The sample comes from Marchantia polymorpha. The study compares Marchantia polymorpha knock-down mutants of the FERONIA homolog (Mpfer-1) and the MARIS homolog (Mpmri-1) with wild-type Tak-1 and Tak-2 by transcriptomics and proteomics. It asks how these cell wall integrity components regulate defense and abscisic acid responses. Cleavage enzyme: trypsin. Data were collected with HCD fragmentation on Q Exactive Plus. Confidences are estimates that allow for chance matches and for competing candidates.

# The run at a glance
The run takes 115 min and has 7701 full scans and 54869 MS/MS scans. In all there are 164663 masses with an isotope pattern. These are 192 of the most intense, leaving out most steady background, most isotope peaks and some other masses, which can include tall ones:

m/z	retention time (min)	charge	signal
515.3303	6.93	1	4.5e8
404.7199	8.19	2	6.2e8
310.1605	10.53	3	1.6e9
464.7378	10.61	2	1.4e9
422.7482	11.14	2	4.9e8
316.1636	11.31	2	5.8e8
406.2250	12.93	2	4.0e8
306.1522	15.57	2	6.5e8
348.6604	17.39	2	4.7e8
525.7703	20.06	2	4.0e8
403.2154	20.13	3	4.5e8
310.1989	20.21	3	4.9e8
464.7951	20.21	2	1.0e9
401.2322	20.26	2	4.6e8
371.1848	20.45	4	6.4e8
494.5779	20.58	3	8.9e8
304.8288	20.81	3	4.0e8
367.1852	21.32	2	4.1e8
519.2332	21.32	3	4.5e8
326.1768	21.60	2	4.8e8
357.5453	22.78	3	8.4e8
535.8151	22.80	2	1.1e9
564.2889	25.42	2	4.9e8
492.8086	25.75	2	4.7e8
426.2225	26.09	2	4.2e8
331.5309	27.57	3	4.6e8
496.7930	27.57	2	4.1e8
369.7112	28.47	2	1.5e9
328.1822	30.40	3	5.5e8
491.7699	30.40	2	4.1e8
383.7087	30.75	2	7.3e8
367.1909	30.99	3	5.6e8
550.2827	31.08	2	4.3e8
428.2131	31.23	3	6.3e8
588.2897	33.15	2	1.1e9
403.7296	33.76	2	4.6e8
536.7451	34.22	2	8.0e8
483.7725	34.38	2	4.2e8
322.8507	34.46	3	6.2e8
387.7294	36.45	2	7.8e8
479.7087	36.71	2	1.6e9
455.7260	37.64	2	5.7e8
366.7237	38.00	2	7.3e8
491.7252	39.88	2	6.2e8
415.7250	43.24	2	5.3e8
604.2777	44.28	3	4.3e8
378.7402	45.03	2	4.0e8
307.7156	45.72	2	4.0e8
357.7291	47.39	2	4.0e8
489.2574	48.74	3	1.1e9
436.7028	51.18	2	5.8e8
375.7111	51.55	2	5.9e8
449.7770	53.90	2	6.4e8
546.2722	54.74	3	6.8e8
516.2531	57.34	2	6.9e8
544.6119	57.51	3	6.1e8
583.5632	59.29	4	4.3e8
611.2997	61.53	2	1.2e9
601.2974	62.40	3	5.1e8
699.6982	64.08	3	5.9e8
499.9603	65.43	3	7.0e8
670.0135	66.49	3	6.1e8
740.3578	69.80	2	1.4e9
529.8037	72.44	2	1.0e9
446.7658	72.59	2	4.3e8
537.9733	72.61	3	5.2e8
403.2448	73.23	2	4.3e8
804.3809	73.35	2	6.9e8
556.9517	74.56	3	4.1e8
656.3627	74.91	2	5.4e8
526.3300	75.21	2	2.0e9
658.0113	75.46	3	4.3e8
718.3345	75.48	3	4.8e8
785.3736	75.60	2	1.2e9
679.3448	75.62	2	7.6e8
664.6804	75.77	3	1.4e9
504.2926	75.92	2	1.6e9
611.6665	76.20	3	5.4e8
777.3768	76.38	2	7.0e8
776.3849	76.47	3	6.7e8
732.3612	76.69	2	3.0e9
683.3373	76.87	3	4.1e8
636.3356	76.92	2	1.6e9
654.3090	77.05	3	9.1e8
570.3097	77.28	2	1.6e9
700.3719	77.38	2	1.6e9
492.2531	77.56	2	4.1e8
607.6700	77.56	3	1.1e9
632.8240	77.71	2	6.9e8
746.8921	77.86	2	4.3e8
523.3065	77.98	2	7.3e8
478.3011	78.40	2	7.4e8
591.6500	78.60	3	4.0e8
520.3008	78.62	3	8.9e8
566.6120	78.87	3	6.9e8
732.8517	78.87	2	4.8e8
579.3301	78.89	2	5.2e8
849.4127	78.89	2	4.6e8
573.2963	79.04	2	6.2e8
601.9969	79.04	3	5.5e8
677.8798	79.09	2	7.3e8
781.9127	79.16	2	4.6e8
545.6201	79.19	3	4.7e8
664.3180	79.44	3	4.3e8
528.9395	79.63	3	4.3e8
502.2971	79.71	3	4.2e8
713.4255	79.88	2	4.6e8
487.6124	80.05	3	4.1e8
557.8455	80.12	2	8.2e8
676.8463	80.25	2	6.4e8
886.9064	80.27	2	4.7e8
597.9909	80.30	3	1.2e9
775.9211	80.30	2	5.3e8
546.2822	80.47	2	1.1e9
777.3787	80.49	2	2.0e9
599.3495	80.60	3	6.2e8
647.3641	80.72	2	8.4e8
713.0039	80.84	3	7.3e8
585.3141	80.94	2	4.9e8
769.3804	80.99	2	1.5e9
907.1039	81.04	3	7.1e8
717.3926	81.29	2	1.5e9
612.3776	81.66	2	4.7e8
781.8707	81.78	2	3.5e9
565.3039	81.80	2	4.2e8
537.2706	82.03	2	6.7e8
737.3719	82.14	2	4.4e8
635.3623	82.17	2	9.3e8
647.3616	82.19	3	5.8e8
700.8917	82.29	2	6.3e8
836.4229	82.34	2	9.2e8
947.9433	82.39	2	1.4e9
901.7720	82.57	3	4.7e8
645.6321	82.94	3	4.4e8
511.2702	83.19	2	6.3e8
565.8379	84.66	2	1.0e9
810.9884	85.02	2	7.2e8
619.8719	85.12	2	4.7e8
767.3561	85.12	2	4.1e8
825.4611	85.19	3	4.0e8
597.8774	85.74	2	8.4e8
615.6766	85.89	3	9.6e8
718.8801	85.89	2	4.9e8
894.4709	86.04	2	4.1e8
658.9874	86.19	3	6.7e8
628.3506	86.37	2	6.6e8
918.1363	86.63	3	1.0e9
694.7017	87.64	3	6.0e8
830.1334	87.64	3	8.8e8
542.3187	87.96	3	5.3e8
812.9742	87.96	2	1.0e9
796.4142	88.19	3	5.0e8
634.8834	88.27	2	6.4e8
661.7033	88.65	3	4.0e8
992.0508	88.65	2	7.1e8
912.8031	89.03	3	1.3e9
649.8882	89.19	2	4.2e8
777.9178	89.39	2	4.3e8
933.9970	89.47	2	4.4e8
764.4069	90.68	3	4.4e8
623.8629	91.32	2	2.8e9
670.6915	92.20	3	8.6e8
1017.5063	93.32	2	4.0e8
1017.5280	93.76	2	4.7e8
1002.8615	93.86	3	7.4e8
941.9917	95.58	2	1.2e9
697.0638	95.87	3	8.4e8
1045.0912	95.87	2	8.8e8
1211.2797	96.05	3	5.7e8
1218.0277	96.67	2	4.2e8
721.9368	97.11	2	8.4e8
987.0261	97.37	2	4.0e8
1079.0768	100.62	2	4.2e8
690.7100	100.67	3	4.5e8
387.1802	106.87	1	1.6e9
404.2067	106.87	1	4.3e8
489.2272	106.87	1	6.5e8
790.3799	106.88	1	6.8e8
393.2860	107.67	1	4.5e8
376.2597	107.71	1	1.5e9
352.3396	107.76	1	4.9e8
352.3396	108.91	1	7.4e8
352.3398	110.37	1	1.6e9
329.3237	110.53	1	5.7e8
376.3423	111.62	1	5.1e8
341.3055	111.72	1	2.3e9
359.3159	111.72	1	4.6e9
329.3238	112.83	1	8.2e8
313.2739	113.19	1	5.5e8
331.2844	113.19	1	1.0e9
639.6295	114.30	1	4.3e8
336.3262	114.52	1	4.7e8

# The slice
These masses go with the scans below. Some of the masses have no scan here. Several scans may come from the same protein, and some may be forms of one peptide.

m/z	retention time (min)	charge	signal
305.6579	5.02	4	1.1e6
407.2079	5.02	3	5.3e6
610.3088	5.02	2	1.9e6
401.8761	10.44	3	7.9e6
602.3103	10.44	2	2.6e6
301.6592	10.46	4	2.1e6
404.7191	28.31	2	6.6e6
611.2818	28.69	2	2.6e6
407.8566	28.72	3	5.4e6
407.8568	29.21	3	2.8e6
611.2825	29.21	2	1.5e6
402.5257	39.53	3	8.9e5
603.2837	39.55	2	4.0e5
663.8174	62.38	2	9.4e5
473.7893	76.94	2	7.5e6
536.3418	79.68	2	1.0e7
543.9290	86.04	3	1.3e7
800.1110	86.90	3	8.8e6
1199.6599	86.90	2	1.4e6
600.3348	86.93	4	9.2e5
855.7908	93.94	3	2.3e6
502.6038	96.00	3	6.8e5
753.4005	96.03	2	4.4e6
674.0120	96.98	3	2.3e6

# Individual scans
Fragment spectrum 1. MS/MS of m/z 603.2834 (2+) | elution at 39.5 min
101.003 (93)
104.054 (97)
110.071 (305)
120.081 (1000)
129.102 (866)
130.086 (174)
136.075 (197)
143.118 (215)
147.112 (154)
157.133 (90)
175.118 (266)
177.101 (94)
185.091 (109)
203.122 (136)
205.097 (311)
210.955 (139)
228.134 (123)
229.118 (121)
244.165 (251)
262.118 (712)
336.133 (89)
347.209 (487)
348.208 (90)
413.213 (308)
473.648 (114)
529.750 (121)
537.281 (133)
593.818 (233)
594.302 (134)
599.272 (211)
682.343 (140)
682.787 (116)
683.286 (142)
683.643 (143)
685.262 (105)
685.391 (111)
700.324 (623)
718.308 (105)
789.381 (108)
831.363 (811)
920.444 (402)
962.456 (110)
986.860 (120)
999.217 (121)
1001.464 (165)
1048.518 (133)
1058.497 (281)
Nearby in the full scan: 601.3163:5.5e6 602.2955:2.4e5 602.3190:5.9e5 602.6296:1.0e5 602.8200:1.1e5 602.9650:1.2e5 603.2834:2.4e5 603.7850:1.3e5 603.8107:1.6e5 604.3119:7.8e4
Peak annotations:
  147.11 y1 +K
  413.21 y3 +HE
  599.27 y5 +AD
  700.32 y6 +T
  831.36 y7 +M
  1001.46 y9 +GL
  1058.50 y10 +G
  529.75 y10(2+)
  205.10 b2 +FG
  262.12 b3 +G
  129.10 y1-18
  130.09 y1-17
  177.10 a2
  228.13 internal GGL
  104.05 imm. M
  110.07 imm. H
  120.08 imm. F
Peptide call: FGGLMTADHEK
Assignment confidence: very high, 99%
Other candidates: none
Source protein: Cullin-associated NEDD8-dissociated protein 1 (Mp_1g02440, A0AAF6AKQ6)

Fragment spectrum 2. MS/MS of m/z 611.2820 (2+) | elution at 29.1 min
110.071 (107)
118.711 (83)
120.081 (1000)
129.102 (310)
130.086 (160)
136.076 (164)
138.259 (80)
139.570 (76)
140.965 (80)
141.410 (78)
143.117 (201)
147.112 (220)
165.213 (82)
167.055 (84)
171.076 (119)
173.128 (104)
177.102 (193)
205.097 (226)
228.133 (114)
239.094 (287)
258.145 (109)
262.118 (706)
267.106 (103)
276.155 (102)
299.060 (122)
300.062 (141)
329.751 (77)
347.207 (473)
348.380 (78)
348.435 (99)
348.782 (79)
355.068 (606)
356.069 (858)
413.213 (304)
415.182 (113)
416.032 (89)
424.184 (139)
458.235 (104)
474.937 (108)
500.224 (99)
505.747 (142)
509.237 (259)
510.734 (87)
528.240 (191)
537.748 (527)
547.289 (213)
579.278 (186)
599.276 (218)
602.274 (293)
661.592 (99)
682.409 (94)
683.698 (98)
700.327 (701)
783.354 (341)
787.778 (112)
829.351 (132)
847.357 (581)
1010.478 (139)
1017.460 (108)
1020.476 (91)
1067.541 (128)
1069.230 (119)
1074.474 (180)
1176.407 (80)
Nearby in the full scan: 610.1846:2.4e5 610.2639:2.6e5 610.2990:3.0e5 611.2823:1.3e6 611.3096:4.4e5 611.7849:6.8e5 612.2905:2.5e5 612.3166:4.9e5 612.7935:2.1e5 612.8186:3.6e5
Against scan 1, this peptide measures about 16.00 Da heavier. Shared peaks include scan 1's b2, b3, y1, y3, y5 and y6. Moved by the same mass, divided by the ion's charge: that scan's y7 to 847.36, y9 to 1017.46, y10 to 1074.47, y10(2+) to 537.75.
Peak annotations:
  147.11 y1 +K
  276.16 y2 +E
  413.21 y3 +H
  528.24 y4 +D
  599.28 y5 +A
  700.33 y6 +T
  847.36 y7 +M[Oxidation]
  424.18 y7(2+)
  1017.46 y9 +GL
  509.24 y9(2+)
  1074.47 y10 +G
  537.75 y10(2+)
  205.10 b2 +FG
  262.12 b3 +G
  129.10 y1-18
  130.09 y1-17
  258.15 y2-18
  829.35 y7-18
  415.18 y7-18(2+)
  500.22 y9-18(2+)
  505.75 y10-64(2+)
  458.24 b5-64
  177.10 a2
  579.28 p-64(2+)
  602.27 p-18(2+)
  228.13 internal GGL
  267.11 internal HE
  110.07 imm. H
  120.08 imm. F
Peptide call: FGGLM[Oxidation]TADHEK
Assignment confidence: very high, 99%
Other candidates: none
Source protein: Cullin-associated NEDD8-dissociated protein 1 (Mp_1g02440, A0AAF6AKQ6)

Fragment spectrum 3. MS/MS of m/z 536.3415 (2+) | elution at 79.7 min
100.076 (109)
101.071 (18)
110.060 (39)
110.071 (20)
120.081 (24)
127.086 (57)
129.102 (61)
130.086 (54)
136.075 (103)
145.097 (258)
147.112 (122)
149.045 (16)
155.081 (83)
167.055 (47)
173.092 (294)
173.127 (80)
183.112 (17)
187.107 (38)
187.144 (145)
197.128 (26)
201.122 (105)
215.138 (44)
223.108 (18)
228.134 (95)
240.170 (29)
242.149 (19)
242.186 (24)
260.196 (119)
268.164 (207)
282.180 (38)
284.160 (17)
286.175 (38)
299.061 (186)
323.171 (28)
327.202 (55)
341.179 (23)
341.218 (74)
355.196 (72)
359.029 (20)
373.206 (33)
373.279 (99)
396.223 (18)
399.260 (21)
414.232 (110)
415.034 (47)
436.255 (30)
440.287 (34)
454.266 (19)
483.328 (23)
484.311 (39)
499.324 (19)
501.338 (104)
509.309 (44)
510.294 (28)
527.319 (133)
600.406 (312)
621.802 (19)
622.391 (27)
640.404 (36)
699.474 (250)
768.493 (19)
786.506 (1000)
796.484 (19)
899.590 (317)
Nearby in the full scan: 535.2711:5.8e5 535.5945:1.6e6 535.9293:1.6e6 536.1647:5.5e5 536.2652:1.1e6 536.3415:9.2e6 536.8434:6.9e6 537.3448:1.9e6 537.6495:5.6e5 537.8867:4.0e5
Peak annotations:
  147.11 y1 +K
  260.20 y2 +L
  373.28 y3 +I
  501.34 y4 +Q
  600.41 y5 +V
  699.47 y6 +V
  786.51 y7 +S
  899.59 y8 +I
  173.09 b2 +AT
  286.18 b3 +I
  373.21 b4 +S
  129.10 y1-18
  130.09 y1-17
  242.19 y2-18
  483.33 y4-18
  484.31 y4-17
  768.49 y7-18
  155.08 b2-18
  268.16 b3-18
  355.20 b4-18
  454.27 b5-18
  145.10 a2
  173.13 internal IS-28
  183.11 internal IS-18
  187.11 internal SV
  187.14 internal TI-28
  197.13 internal TI-18
  201.12 internal IS
  215.14 internal TI
  228.13 internal VQ
  242.15 internal QI
  327.20 internal VVQ
  341.22 internal VQI
  399.26 internal ISVV
  414.23 internal SVVQ
  440.29 internal VVQI
  101.07 imm. Q
Peptide call: ATISVVQILK
Assignment confidence: very high, 99%
Other candidates: none
Source protein: Cullin-associated NEDD8-dissociated protein 1 (Mp_1g02440, A0AAF6AKQ6)

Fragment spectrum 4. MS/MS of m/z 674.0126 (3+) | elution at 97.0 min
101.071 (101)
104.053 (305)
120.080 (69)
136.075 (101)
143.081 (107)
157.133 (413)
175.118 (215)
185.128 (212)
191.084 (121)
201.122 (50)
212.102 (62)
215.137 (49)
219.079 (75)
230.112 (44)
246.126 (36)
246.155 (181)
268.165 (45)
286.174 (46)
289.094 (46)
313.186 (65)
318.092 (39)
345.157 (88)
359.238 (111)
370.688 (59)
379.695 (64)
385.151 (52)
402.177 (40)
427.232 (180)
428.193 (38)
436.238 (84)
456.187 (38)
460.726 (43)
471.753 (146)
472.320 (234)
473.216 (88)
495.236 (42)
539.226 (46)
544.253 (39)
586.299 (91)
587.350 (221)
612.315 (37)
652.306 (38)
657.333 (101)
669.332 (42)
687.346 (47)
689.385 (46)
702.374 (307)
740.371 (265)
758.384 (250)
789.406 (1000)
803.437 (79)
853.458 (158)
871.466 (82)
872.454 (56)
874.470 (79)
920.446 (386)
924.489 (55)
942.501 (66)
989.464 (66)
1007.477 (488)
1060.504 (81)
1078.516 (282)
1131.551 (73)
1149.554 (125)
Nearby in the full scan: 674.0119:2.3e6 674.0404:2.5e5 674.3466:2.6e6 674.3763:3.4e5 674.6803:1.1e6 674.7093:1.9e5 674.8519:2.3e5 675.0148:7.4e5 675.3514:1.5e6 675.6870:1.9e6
Peak annotations:
  175.12 y1 +R
  246.16 y2 +A
  359.24 y3 +L
  472.32 y4 +L
  587.35 y5 +D
  702.37 y6 +D
  789.41 y7 +S
  920.45 y8 +M
  460.73 y8(2+)
  1007.48 y9 +S
  1078.52 y10 +A
  1149.55 y11 +A
  185.13 b2 +AI
  313.19 b3 +Q
  473.22 b4 +C[Carbamidomethyl]
  586.30 b5 +L
  657.33 b6 +A
  758.38 b7 +T
  871.47 b8 +L
  942.50 b9 +A
  989.46 y9-18
  495.24 y9-18(2+)
  1060.50 y10-18
  456.19 b4-17
  740.37 b7-18
  853.46 b8-18
  924.49 b9-18
  157.13 a2
  143.08 internal AA
  191.08 internal SM-28
  212.10 internal AAS-18
  215.14 internal TL
  219.08 internal SM
  230.11 internal AAS
  268.17 internal LAT-18
  286.17 internal LAT
  289.09 internal QC[Carbamidomethyl]
  318.09 internal SDD
  345.16 internal C[Carbamidomethyl]LA
  402.18 internal IQC[Carbamidomethyl]
  101.07 imm. Q
  104.05 imm. M
Peptide call: AIQC[Carbamidomethyl]LATLAASMSDDLLAR
Assignment confidence: very high, 99%
Other candidates: none
Source protein: Cullin-associated NEDD8-dissociated protein 1 (Mp_1g02440, A0AAF6AKQ6)

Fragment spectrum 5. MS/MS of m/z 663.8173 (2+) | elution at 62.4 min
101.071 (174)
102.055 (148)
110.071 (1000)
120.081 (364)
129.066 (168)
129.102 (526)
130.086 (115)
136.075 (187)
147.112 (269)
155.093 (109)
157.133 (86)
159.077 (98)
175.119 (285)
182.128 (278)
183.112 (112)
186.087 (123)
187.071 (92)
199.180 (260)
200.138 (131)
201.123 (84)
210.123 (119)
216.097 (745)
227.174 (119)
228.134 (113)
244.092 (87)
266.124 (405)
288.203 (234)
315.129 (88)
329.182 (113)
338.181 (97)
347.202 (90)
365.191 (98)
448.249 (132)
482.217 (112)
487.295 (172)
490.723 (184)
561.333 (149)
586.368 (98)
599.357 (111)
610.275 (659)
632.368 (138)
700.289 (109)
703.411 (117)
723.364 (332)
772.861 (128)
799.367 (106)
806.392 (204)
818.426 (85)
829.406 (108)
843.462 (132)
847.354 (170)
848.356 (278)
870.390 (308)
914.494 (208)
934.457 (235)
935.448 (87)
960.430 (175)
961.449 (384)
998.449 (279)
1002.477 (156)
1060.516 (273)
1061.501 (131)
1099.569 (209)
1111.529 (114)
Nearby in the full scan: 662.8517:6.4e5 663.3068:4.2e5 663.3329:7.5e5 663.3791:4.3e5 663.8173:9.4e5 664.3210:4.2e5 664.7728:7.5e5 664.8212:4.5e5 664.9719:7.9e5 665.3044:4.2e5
Peak annotations:
  175.12 y1 +R
  482.22 y3 +FC[Carbamidomethyl]
  610.28 y5 +GA
  723.36 y6 +I
  870.39 y7 +M[Oxidation]
  998.45 y8 +Q
  1111.53 y9 +I
  216.10 b2 +TN
  329.18 b3 +I
  806.39 y7-64
  934.46 y8-64
  101.07 imm. Q
  120.08 imm. F
Peptide call: TNIQM[Oxidation]IGAFC[Carbamidomethyl]R
Assignment confidence: very high, 99%
Other candidates: none
Source protein: Cullin-associated NEDD8-dissociated protein 1 (Mp_1g02440, A0AAF6AKQ6)
Apparently also in the isolation window: IQHGFTDVGESDAALTATR/3 at m/z 663.66, with y3 347.20, y4 448.25, y5 561.33, y6 632.37, y7 703.41, b7 799.37

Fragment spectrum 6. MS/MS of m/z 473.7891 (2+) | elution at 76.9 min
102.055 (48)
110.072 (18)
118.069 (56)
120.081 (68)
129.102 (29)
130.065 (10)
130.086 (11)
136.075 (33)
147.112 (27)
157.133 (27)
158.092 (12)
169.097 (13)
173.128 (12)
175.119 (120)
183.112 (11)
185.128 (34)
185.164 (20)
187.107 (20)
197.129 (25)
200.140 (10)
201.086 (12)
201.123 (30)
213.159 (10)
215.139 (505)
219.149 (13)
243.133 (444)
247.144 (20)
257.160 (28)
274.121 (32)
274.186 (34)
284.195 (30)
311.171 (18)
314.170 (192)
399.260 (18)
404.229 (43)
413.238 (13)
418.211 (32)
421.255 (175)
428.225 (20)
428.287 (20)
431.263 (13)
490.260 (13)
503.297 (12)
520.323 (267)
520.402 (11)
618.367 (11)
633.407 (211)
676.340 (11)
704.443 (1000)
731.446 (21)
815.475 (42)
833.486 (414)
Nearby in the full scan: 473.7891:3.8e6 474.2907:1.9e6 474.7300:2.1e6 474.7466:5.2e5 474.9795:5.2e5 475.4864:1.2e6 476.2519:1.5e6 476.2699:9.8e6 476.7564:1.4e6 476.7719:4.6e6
Peak annotations:
  175.12 y1 +R
  274.19 y2 +V
  421.26 y3 +F
  520.32 y4 +V
  633.41 y5 +L
  704.44 y6 +A
  833.49 y7 +E
  243.13 b2 +IE
  314.17 b3 +A
  158.09 y1-17
  257.16 y2-17
  404.23 y3-17
  503.30 y4-17
  815.48 y7-18
  215.14 a2
  157.13 internal AL-28
  185.13 internal AL
  185.16 internal LV-28
  201.09 internal EA
  213.16 internal LV
  219.15 internal VF-28
  247.14 internal VF
  284.20 internal ALV
  413.24 internal EALV
  431.26 internal ALVF
  102.06 imm. E
  120.08 imm. F
Peptide call: IEALVFVR
Assignment confidence: very high, 99%
Other candidates: none
Source protein: Cullin-associated NEDD8-dissociated protein 1 (Mp_1g02440, A0AAF6AKQ6)

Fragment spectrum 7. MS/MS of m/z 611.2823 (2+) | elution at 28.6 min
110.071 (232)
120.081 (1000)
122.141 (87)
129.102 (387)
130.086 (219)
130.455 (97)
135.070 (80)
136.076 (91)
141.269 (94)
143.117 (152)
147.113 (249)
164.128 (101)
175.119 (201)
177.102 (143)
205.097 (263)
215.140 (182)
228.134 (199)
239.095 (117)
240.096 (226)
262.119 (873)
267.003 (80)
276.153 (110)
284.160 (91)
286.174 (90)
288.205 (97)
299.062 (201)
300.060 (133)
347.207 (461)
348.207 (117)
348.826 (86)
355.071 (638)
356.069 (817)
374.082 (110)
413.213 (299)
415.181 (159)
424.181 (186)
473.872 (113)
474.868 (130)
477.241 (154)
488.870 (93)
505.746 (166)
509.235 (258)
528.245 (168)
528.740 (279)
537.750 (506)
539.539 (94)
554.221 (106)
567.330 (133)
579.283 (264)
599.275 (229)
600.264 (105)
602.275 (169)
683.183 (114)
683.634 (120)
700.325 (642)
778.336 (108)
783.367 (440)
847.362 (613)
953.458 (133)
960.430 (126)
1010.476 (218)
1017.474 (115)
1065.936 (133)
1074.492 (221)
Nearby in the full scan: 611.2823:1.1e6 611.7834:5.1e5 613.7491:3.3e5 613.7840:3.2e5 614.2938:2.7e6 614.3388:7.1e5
The same precursor as scan 2. Shared peaks include scan 2's y5, y6, y7, y7(2+), y9, y9(2+), y10 and y10(2+).
Peak annotations:
  147.11 y1 +K
  276.15 y2 +E
  413.21 y3 +H
  528.25 y4 +D
  599.28 y5 +A
  700.33 y6 +T
  847.36 y7 +M[Oxidation]
  424.18 y7(2+)
  960.43 y8 +L
  1017.47 y9 +G
  509.24 y9(2+)
  1074.49 y10 +G
  537.75 y10(2+)
  205.10 b2 +FG
  262.12 b3 +G
  129.10 y1-18
  130.09 y1-17
  783.37 y7-64
  415.18 y7-18(2+)
  505.75 y10-64(2+)
  528.74 y10-18(2+)
  177.10 a2
  579.28 p-64(2+)
  602.28 p-18(2+)
  228.13 internal GGL
  110.07 imm. H
  120.08 imm. F
Peptide call: FGGLM[Oxidation]TADHEK
Assignment confidence: very high, 99%
Other candidates: none
Source protein: Cullin-associated NEDD8-dissociated protein 1 (Mp_1g02440, A0AAF6AKQ6)

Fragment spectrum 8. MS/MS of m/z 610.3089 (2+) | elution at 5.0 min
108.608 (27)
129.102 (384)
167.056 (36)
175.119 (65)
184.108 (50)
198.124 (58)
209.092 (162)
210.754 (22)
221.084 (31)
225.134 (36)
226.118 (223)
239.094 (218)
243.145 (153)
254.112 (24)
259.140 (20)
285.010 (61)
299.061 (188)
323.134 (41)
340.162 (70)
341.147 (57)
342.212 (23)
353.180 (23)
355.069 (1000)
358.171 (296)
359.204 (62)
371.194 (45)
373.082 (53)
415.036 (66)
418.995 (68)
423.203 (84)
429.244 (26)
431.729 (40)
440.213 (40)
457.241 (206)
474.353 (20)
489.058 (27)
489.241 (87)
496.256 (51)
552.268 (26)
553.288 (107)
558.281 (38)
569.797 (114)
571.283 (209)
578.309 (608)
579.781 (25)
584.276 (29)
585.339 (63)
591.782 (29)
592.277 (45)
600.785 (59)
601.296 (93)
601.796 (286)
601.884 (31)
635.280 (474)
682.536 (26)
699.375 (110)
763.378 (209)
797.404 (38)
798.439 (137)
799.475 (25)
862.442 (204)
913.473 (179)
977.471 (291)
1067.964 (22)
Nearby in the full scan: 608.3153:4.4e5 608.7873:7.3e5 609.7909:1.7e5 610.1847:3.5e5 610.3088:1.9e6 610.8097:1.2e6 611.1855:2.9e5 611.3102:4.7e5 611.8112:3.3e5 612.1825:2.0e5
Peak annotations:
  175.12 y1 +R
  423.20 y3 +M[Oxidation]T
  635.28 y5 +PD
  763.38 y6 +K
  862.44 y7 +V
  431.73 y7(2+)
  977.47 y8 +D
  489.24 y8(2+)
  553.29 y9(2+) +K
  243.15 b2 +NK
  358.17 b3 +D
  457.24 b4 +V
  585.34 b5 +K
  797.40 b7 +PD
  259.14 y2-17
  359.20 y3-64
  571.28 y5-64
  699.38 y6-64
  913.47 y8-64
  225.13 b2-18
  226.12 b2-17
  340.16 b3-18
  341.15 b3-17
  440.21 b4-17
  429.24 a4
  578.31 p-64(2+)
  601.30 p-18(2+)
  601.80 p-17(2+)
Peptide call: NKDVKPDM[Oxidation]TR
Assignment confidence: very high, 99%
Other candidates: none
Source protein: Cullin-associated NEDD8-dissociated protein 1 (Mp_1g02440, A0AAF6AKQ6)

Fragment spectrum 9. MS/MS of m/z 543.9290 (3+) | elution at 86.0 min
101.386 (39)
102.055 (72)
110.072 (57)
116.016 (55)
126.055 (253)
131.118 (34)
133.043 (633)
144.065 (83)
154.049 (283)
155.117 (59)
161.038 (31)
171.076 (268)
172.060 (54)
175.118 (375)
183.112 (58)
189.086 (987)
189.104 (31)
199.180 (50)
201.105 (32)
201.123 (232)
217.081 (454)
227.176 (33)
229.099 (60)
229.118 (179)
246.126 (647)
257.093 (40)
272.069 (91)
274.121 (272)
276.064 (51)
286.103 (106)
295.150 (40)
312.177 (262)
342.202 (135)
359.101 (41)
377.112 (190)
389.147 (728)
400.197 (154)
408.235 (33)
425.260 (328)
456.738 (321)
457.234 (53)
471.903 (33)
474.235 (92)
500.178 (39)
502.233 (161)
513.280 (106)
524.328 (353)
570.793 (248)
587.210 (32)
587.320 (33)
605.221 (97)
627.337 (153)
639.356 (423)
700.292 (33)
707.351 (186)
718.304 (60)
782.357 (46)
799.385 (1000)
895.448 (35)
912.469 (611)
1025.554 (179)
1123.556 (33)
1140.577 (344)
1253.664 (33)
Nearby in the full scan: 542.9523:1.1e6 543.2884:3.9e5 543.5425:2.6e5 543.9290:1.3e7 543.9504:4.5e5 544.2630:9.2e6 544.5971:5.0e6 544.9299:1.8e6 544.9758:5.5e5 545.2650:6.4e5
Peak annotations:
  175.12 y1 +R
  312.18 y2 +H
  425.26 y3 +L
  524.33 y4 +V
  639.36 y5 +D
  799.39 y6 +C[Carbamidomethyl]
  400.20 y6(2+)
  912.47 y7 +L
  456.74 y7(2+)
  1025.55 y8 +I
  513.28 y8(2+)
  1140.58 y9 +D
  570.79 y9(2+)
  1253.66 y10 +L
  627.34 y10(2+)
  707.35 y11(2+) +C[Carbamidomethyl]
  471.90 y11(3+)
  217.08 b2 +SE
  377.11 b3 +C[Carbamidomethyl]
  605.22 b5 +LD
  718.30 b6 +I
  295.15 y2-17
  408.24 y3-17
  782.36 y6-17
  895.45 y7-17
  1123.56 y9-17
  359.10 b3-18
  587.21 b5-18
  700.29 b6-18
  189.09 a2
  199.18 internal IL-28
  201.12 internal LD-28
  227.18 internal IL
  229.12 internal LD
  246.13 internal C[Carbamidomethyl]L-28
  274.12 internal C[Carbamidomethyl]L
  276.06 internal C[Carbamidomethyl]D
  342.20 internal LDI
  389.15 internal C[Carbamidomethyl]LD
  502.23 internal C[Carbamidomethyl]LDI
  102.06 imm. E
  110.07 imm. H
  133.04 imm. C(cam)
Peptide call: SEC[Carbamidomethyl]LDILC[Carbamidomethyl]DVLHR
Assignment confidence: very high, 99%
Other candidates: none
Source protein: Cullin-associated NEDD8-dissociated protein 1 (Mp_1g02440, A0AAF6AKQ6)

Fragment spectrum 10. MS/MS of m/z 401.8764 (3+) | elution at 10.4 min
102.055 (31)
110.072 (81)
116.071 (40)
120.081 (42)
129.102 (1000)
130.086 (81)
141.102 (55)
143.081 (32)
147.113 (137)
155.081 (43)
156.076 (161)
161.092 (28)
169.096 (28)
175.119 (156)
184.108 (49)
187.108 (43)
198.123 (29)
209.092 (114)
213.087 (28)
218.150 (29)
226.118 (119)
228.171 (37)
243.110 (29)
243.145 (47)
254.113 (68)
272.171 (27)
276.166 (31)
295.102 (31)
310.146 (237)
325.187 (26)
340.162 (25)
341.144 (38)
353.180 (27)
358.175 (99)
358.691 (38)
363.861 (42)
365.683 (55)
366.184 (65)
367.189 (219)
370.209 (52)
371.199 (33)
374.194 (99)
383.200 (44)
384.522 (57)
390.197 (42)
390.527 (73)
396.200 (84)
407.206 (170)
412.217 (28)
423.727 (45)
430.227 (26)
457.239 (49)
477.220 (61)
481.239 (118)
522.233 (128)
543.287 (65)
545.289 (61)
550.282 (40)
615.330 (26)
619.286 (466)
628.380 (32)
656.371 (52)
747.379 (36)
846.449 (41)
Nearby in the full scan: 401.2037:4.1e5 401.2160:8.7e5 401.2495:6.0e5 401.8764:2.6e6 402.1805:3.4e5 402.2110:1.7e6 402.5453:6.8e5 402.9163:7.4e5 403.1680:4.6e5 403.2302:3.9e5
Against scan 8, this peptide measures about 16.00 Da lighter. Recurring here: scan 8's b2, b3, b4 and y1. Moved by the same mass, divided by the ion's charge: scan 8's y3 to 407.21, y5 to 619.29, y6 to 747.38, y7 to 846.45, y7(2+) to 423.73.
Peak annotations:
  175.12 y1 +R
  276.17 y2 +T
  407.21 y3 +M
  522.23 y4 +D
  619.29 y5 +P
  310.15 y5(2+)
  747.38 y6 +K
  374.19 y6(2+)
  846.45 y7 +V
  423.73 y7(2+)
  481.24 y8(2+) +D
  545.29 y9(2+) +K
  363.86 y9(3+)
  243.15 b2 +NK
  358.18 b3 +D
  457.24 b4 +V
  365.68 y6-17(2+)
  226.12 b2-17
  340.16 b3-18
  341.14 b3-17
  396.20 p-17(3+)
Peptide call: NKDVKPDMTR
Assignment confidence: very high, 99%
Other candidates: none
Source protein: Cullin-associated NEDD8-dissociated protein 1 (Mp_1g02440, A0AAF6AKQ6)

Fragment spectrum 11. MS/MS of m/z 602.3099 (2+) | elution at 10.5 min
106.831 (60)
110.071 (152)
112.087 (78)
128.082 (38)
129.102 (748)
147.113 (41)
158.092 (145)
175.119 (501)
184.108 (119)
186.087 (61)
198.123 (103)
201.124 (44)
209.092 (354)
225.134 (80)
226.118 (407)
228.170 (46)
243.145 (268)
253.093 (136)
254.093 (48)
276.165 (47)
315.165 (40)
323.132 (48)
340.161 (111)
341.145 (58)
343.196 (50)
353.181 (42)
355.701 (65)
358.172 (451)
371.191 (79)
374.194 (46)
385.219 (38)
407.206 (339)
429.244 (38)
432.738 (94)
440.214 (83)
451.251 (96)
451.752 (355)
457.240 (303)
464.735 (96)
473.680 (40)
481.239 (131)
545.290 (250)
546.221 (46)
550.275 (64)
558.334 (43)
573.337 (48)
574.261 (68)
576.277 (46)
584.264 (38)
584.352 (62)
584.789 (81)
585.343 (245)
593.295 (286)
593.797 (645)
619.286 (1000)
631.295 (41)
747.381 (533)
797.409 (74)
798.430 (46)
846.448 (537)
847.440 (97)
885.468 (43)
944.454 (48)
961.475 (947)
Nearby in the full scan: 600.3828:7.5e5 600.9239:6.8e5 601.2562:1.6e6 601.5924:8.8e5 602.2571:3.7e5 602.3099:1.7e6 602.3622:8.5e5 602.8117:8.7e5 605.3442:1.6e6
Same neutral mass as scan 10, at another charge and at about the same time. The peaks in common include scan 10's y2, y3, y5, y6, y6(2+), y7, y8(2+) and y9(2+).
Peak annotations:
  175.12 y1 +R
  276.17 y2 +T
  407.21 y3 +M
  619.29 y5 +PD
  747.38 y6 +K
  374.19 y6(2+)
  846.45 y7 +V
  961.48 y8 +D
  481.24 y8(2+)
  545.29 y9(2+) +K
  243.15 b2 +NK
  358.17 b3 +D
  457.24 b4 +V
  797.41 b7 +KPD
  464.74 b8(2+) +M
  158.09 y1-17
  944.45 y8-17
  225.13 b2-18
  226.12 b2-17
  340.16 b3-18
  341.15 b3-17
  440.21 b4-17
  429.24 a4
  593.80 p-17(2+)
  228.17 internal VK
  343.20 internal KDV
  112.09 imm. R-17
Peptide call: NKDVKPDMTR
Assignment confidence: very high, 99%
Other candidates: none
Source protein: Cullin-associated NEDD8-dissociated protein 1 (Mp_1g02440, A0AAF6AKQ6)

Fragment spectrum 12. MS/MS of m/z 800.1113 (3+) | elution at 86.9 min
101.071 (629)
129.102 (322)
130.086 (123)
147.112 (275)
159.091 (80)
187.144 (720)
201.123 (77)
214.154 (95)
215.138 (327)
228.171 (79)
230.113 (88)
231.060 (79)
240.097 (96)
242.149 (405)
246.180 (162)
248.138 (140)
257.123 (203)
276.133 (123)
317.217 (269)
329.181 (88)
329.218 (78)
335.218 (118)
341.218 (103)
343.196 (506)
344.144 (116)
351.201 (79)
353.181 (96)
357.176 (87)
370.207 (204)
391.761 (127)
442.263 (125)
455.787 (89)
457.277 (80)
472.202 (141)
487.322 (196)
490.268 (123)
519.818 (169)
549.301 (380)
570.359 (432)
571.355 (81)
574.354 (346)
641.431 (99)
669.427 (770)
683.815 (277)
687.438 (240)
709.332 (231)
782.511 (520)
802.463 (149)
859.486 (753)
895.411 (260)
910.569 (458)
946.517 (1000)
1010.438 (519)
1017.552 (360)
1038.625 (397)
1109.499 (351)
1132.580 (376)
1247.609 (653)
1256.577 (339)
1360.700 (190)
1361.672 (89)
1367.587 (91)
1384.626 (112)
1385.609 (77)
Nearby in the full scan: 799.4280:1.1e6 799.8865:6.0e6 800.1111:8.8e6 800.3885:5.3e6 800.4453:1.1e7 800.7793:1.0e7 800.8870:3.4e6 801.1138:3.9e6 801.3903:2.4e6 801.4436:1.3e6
Peak annotations:
  147.11 y1 +K
  246.18 y2 +V
  317.22 y3 +A
  487.32 y5 +GL
  574.35 y6 +S
  687.44 y7 +I
  802.46 y8 +D
  859.49 y9 +G
  946.52 y10 +S
  1017.55 y11 +A
  1132.58 y12 +D
  1247.61 y13 +D
  1360.70 y14 +L
  228.17 b2 +KV
  329.22 b3 +T
  457.28 b4 +Q
  570.36 b5 +I
  669.43 b6 +V
  335.22 b6(2+)
  782.51 b7 +L
  391.76 b7(2+)
  910.57 b8 +Q
  455.79 b8(2+)
  1038.63 b9 +Q
  519.82 b9(2+)
  129.10 y1-18
  130.09 y1-17
  641.43 a6
  201.12 internal VT
  214.15 internal QI-28
  230.11 internal TQ
  231.06 internal DD
  242.15 internal QI
  257.12 internal QQ
  329.18 internal VTQ
  341.22 internal QIV
  344.14 internal LDD
  357.18 internal QLD
  370.21 internal LQQ
  442.26 internal VTQI
  472.20 internal QLDD
  101.07 imm. Q
Peptide call: KVTQIVLQQLDDASGDISGLAVK
Assignment confidence: very high, 99%
Other candidates: none
Source protein: Cullin-associated NEDD8-dissociated protein 1 (Mp_1g02440, A0AAF6AKQ6)
Apparently also in the isolation window: TIQFVDWC[Carbamidomethyl]PTGFK/2 at m/z 799.89, with b2 215.14, b3 343.20, y3 351.20, b4 490.27, y5 549.30, y6 709.33, y7 895.41, y8 1010.44, y9 1109.50, y10 1256.58, y11 1384.63

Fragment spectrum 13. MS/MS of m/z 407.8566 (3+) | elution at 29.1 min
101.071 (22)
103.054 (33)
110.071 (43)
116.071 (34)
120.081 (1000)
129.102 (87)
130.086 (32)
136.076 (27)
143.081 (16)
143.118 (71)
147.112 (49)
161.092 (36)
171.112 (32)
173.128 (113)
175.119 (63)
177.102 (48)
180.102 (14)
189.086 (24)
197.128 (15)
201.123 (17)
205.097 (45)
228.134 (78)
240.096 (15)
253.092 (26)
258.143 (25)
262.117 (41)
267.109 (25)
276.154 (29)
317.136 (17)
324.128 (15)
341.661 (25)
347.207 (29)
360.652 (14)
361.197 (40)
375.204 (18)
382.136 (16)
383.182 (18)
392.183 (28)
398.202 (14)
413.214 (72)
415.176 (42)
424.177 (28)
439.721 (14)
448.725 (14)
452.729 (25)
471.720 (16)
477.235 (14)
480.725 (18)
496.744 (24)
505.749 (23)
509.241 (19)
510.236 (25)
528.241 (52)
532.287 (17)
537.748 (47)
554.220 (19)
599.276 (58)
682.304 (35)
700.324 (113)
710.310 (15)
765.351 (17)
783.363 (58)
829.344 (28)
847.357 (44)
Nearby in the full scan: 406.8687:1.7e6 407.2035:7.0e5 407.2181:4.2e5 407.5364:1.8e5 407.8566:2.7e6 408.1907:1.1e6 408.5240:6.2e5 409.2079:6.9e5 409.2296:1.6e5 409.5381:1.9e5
The same neutral mass as scan 2, at another charge and at about the same time. Recurring here: that scan's y3, y4, y5, y6, y7, y7(2+), y9(2+) and y10(2+).
Peak annotations:
  147.11 y1 +K
  276.15 y2 +E
  413.21 y3 +H
  528.24 y4 +D
  599.28 y5 +A
  700.32 y6 +T
  847.36 y7 +M[Oxidation]
  424.18 y7(2+)
  480.73 y8(2+) +L
  509.24 y9(2+) +G
  537.75 y10(2+) +G
  205.10 b2 +FG
  262.12 b3 +G
  375.20 b4 +L
  129.10 y1-18
  130.09 y1-17
  258.14 y2-18
  510.24 y4-18
  682.30 y6-18
  341.66 y6-18(2+)
  783.36 y7-64
  829.34 y7-18
  392.18 y7-64(2+)
  415.18 y7-18(2+)
  448.73 y8-64(2+)
  471.72 y8-18(2+)
  477.24 y9-64(2+)
  505.75 y10-64(2+)
  177.10 a2
  347.21 a4
  143.12 internal GL-28
  171.11 internal GL
  228.13 internal GGL
  253.09 internal DH
  267.11 internal HE
  324.13 internal ADH
  382.14 internal DHE
  110.07 imm. H
  120.08 imm. F
Peptide call: FGGLM[Oxidation]TADHEK
Assignment confidence: very high, 99%
Other candidates: none
Source protein: Cullin-associated NEDD8-dissociated protein 1 (Mp_1g02440, A0AAF6AKQ6)

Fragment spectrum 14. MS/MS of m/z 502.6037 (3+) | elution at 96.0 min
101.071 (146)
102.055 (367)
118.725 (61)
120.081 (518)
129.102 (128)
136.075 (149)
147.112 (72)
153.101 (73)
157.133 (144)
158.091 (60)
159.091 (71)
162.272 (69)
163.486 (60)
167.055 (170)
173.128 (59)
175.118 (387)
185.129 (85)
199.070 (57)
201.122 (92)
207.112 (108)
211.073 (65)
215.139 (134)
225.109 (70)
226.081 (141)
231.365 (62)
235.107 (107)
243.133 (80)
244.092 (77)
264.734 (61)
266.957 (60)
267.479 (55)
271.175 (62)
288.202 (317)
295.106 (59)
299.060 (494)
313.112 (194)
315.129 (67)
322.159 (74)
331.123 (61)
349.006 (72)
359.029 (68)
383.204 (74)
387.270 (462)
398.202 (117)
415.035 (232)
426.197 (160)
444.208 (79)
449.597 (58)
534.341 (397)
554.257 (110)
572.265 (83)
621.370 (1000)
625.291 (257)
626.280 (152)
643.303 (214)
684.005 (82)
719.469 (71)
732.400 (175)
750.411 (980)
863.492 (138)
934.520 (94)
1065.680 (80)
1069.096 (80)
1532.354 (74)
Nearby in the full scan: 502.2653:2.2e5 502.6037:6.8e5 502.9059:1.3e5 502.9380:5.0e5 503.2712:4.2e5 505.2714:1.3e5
Peak annotations:
  175.12 y1 +R
  288.20 y2 +L
  387.27 y3 +V
  534.34 y4 +F
  621.37 y5 +S
  750.41 y6 +E
  863.49 y7 +L
  244.09 b2 +EN
  331.12 b3 +S
  444.21 b4 +L
  572.27 b5 +Q
  643.30 b6 +A
  158.09 y1-17
  271.18 y2-17
  732.40 y6-18
  226.08 b2-18
  313.11 b3-18
  426.20 b4-18
  554.26 b5-18
  625.29 b6-18
  626.28 b6-17
  102.06 a1
  157.13 internal AL-28
  173.13 internal SL-28
  185.13 internal AL
  201.12 internal SL
  207.11 internal SF-28
  215.14 internal LE-28
  235.11 internal SF
  243.13 internal LE
  101.07 imm. Q
  120.08 imm. F
Peptide call: ENSLQALESFVLR
Assignment confidence: very high, 99%
Other candidates: none
Source protein: Cullin-associated NEDD8-dissociated protein 1 (Mp_1g02440, A0AAF6AKQ6)

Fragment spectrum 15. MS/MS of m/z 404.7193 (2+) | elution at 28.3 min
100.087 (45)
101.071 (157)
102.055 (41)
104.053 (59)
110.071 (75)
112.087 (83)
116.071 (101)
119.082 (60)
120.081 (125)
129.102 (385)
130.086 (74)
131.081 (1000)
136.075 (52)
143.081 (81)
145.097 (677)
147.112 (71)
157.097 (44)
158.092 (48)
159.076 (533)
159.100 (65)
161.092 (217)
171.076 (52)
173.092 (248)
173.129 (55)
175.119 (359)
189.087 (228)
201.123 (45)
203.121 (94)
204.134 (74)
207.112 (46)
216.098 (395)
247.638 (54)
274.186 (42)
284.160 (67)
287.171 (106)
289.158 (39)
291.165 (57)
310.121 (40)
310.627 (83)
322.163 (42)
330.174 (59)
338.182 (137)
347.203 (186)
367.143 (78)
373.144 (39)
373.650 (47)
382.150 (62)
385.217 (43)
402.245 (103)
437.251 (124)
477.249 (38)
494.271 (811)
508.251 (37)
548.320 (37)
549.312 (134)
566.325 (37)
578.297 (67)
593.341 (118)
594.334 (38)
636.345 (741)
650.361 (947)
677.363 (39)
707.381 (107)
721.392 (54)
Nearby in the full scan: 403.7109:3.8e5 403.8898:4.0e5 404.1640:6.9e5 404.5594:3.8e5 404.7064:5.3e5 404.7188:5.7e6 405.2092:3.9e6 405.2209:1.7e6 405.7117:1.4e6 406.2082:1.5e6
Peak annotations:
  175.12 y1 +R
  347.20 y3 +TA
  494.27 y4 +F
  247.64 y4(2+)
  593.34 y5 +V
  650.36 y6 +G
  721.39 y7 +A
  159.08 b2 +SA
  216.10 b3 +G
  158.09 y1-17
  330.17 y3-17
  477.25 y4-17
  131.08 a2
  129.10 internal GV-28
  145.10 internal TA-28
  157.10 internal GV
  173.09 internal TA
  112.09 imm. R-17
  120.08 imm. F
Peptide call: SAGVFTAR
Assignment confidence: high, 90%
Other candidates: none
Source protein: ER membrane protein complex subunit 10 (AXG93_2415s1440, A0A176VVX4)

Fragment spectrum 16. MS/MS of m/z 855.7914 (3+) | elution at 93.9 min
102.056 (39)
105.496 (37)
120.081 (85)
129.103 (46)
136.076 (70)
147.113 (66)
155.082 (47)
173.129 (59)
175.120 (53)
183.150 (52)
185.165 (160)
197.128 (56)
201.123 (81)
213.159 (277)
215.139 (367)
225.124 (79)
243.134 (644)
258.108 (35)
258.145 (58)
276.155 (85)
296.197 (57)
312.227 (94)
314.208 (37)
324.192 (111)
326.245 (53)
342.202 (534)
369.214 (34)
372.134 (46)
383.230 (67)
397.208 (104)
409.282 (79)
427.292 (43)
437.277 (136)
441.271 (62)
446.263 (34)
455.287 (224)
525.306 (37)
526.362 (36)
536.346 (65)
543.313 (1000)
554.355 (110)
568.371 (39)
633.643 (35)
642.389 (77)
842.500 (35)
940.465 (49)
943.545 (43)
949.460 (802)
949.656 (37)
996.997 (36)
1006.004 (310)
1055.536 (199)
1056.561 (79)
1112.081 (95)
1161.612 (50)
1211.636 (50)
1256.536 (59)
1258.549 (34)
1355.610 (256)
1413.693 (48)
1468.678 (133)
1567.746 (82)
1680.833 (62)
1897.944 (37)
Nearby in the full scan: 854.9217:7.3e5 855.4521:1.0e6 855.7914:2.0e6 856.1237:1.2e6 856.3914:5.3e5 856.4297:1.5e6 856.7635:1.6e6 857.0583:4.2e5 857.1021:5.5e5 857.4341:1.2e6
Peak annotations:
  147.11 y1 +K
  276.16 y2 +E
  446.26 y4 +GI
  543.31 y5 +P
  842.50 y8 +SLV
  943.55 y9 +T
  1211.64 y11 +HM
  1413.69 y13 +SD
  949.46 y17(2+)
  1006.00 y18(2+) +L
  1055.54 y19(2+) +V
  1112.08 y20(2+) +I
  1161.61 y21(2+) +V
  243.13 b2 +EL
  342.20 b3 +V
  455.29 b4 +I
  554.36 b5 +V
  129.10 y1-18
  258.15 y2-18
  525.31 y5-18
  940.47 y17-18(2+)
  997.00 y18-18(2+)
  225.12 b2-18
  324.19 b3-18
  437.28 b4-18
  536.35 b5-18
  102.06 a1
  215.14 a2
  314.21 a3
  427.29 a4
  526.36 a5
  155.08 internal PG
  173.13 internal LS-28
  185.17 internal LV-28
  197.13 internal VP
  201.12 internal LS
  213.16 internal LV
  312.23 internal VIV
  326.25 internal LVI
  372.13 internal PNC[Carbamidomethyl]
  397.21 internal PGIE
Peptide call: ELVIVLPNC[Carbamidomethyl]LSDHMTSLVPGIEK selected as M+1
Assignment confidence: very high, 99%
Other candidates: none
Source protein: Cullin-associated NEDD8-dissociated protein 1 (Mp_1g02440, A0AAF6AKQ6)

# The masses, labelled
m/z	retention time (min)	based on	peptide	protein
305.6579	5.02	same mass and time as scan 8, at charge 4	NKDVKPDM[Oxidation]TR	Cullin-associated NEDD8-dissociated protein 1 (A0AAF6AKQ6)
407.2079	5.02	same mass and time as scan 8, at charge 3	NKDVKPDM[Oxidation]TR	Cullin-associated NEDD8-dissociated protein 1 (A0AAF6AKQ6)
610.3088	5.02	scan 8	NKDVKPDM[Oxidation]TR	Cullin-associated NEDD8-dissociated protein 1 (A0AAF6AKQ6)
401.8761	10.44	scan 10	NKDVKPDMTR	Cullin-associated NEDD8-dissociated protein 1 (A0AAF6AKQ6)
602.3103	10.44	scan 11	NKDVKPDMTR	Cullin-associated NEDD8-dissociated protein 1 (A0AAF6AKQ6)
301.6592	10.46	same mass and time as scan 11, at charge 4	NKDVKPDMTR	Cullin-associated NEDD8-dissociated protein 1 (A0AAF6AKQ6)
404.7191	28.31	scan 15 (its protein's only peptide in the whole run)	SAGVFTAR	ER membrane protein complex subunit 10 (A0A176VVX4) (rests on one peptide)
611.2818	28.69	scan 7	FGGLM[Oxidation]TADHEK	Cullin-associated NEDD8-dissociated protein 1 (A0AAF6AKQ6)
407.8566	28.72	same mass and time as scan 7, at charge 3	FGGLM[Oxidation]TADHEK	Cullin-associated NEDD8-dissociated protein 1 (A0AAF6AKQ6)
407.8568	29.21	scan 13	FGGLM[Oxidation]TADHEK	Cullin-associated NEDD8-dissociated protein 1 (A0AAF6AKQ6)
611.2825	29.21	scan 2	FGGLM[Oxidation]TADHEK	Cullin-associated NEDD8-dissociated protein 1 (A0AAF6AKQ6)
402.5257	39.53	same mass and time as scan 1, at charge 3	FGGLMTADHEK	Cullin-associated NEDD8-dissociated protein 1 (A0AAF6AKQ6)
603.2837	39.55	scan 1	FGGLMTADHEK	Cullin-associated NEDD8-dissociated protein 1 (A0AAF6AKQ6)
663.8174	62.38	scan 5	TNIQM[Oxidation]IGAFC[Carbamidomethyl]R	Cullin-associated NEDD8-dissociated protein 1 (A0AAF6AKQ6)
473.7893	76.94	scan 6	IEALVFVR	Cullin-associated NEDD8-dissociated protein 1 (A0AAF6AKQ6)
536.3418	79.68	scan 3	ATISVVQILK	Cullin-associated NEDD8-dissociated protein 1 (A0AAF6AKQ6)
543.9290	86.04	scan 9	SEC[Carbamidomethyl]LDILC[Carbamidomethyl]DVLHR	Cullin-associated NEDD8-dissociated protein 1 (A0AAF6AKQ6)
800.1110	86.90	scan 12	KVTQIVLQQLDDASGDISGLAVK	Cullin-associated NEDD8-dissociated protein 1 (A0AAF6AKQ6)
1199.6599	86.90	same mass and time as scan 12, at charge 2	KVTQIVLQQLDDASGDISGLAVK	Cullin-associated NEDD8-dissociated protein 1 (A0AAF6AKQ6)
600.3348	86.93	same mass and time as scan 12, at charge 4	KVTQIVLQQLDDASGDISGLAVK	Cullin-associated NEDD8-dissociated protein 1 (A0AAF6AKQ6)
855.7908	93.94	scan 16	ELVIVLPNC[Carbamidomethyl]LSDHMTSLVPGIEK selected as M+1	Cullin-associated NEDD8-dissociated protein 1 (A0AAF6AKQ6)
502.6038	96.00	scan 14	ENSLQALESFVLR	Cullin-associated NEDD8-dissociated protein 1 (A0AAF6AKQ6)
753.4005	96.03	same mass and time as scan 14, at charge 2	ENSLQALESFVLR	Cullin-associated NEDD8-dissociated protein 1 (A0AAF6AKQ6)
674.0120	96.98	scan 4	AIQC[Carbamidomethyl]LATLAASMSDDLLAR	Cullin-associated NEDD8-dissociated protein 1 (A0AAF6AKQ6)

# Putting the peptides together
- Scans 1, 2, 3, 4, 5, 6, 7, 8, 9, 10, 11, 12, 13, 14 and 16: 10 peptides of Cullin-associated NEDD8-dissociated protein 1 (Mp_1g02440, A0AAF6AKQ6). These scans cover residues 46-68, 147-170, 190-239, 272-284, 454-476 and 489-496 of its 1238 residues.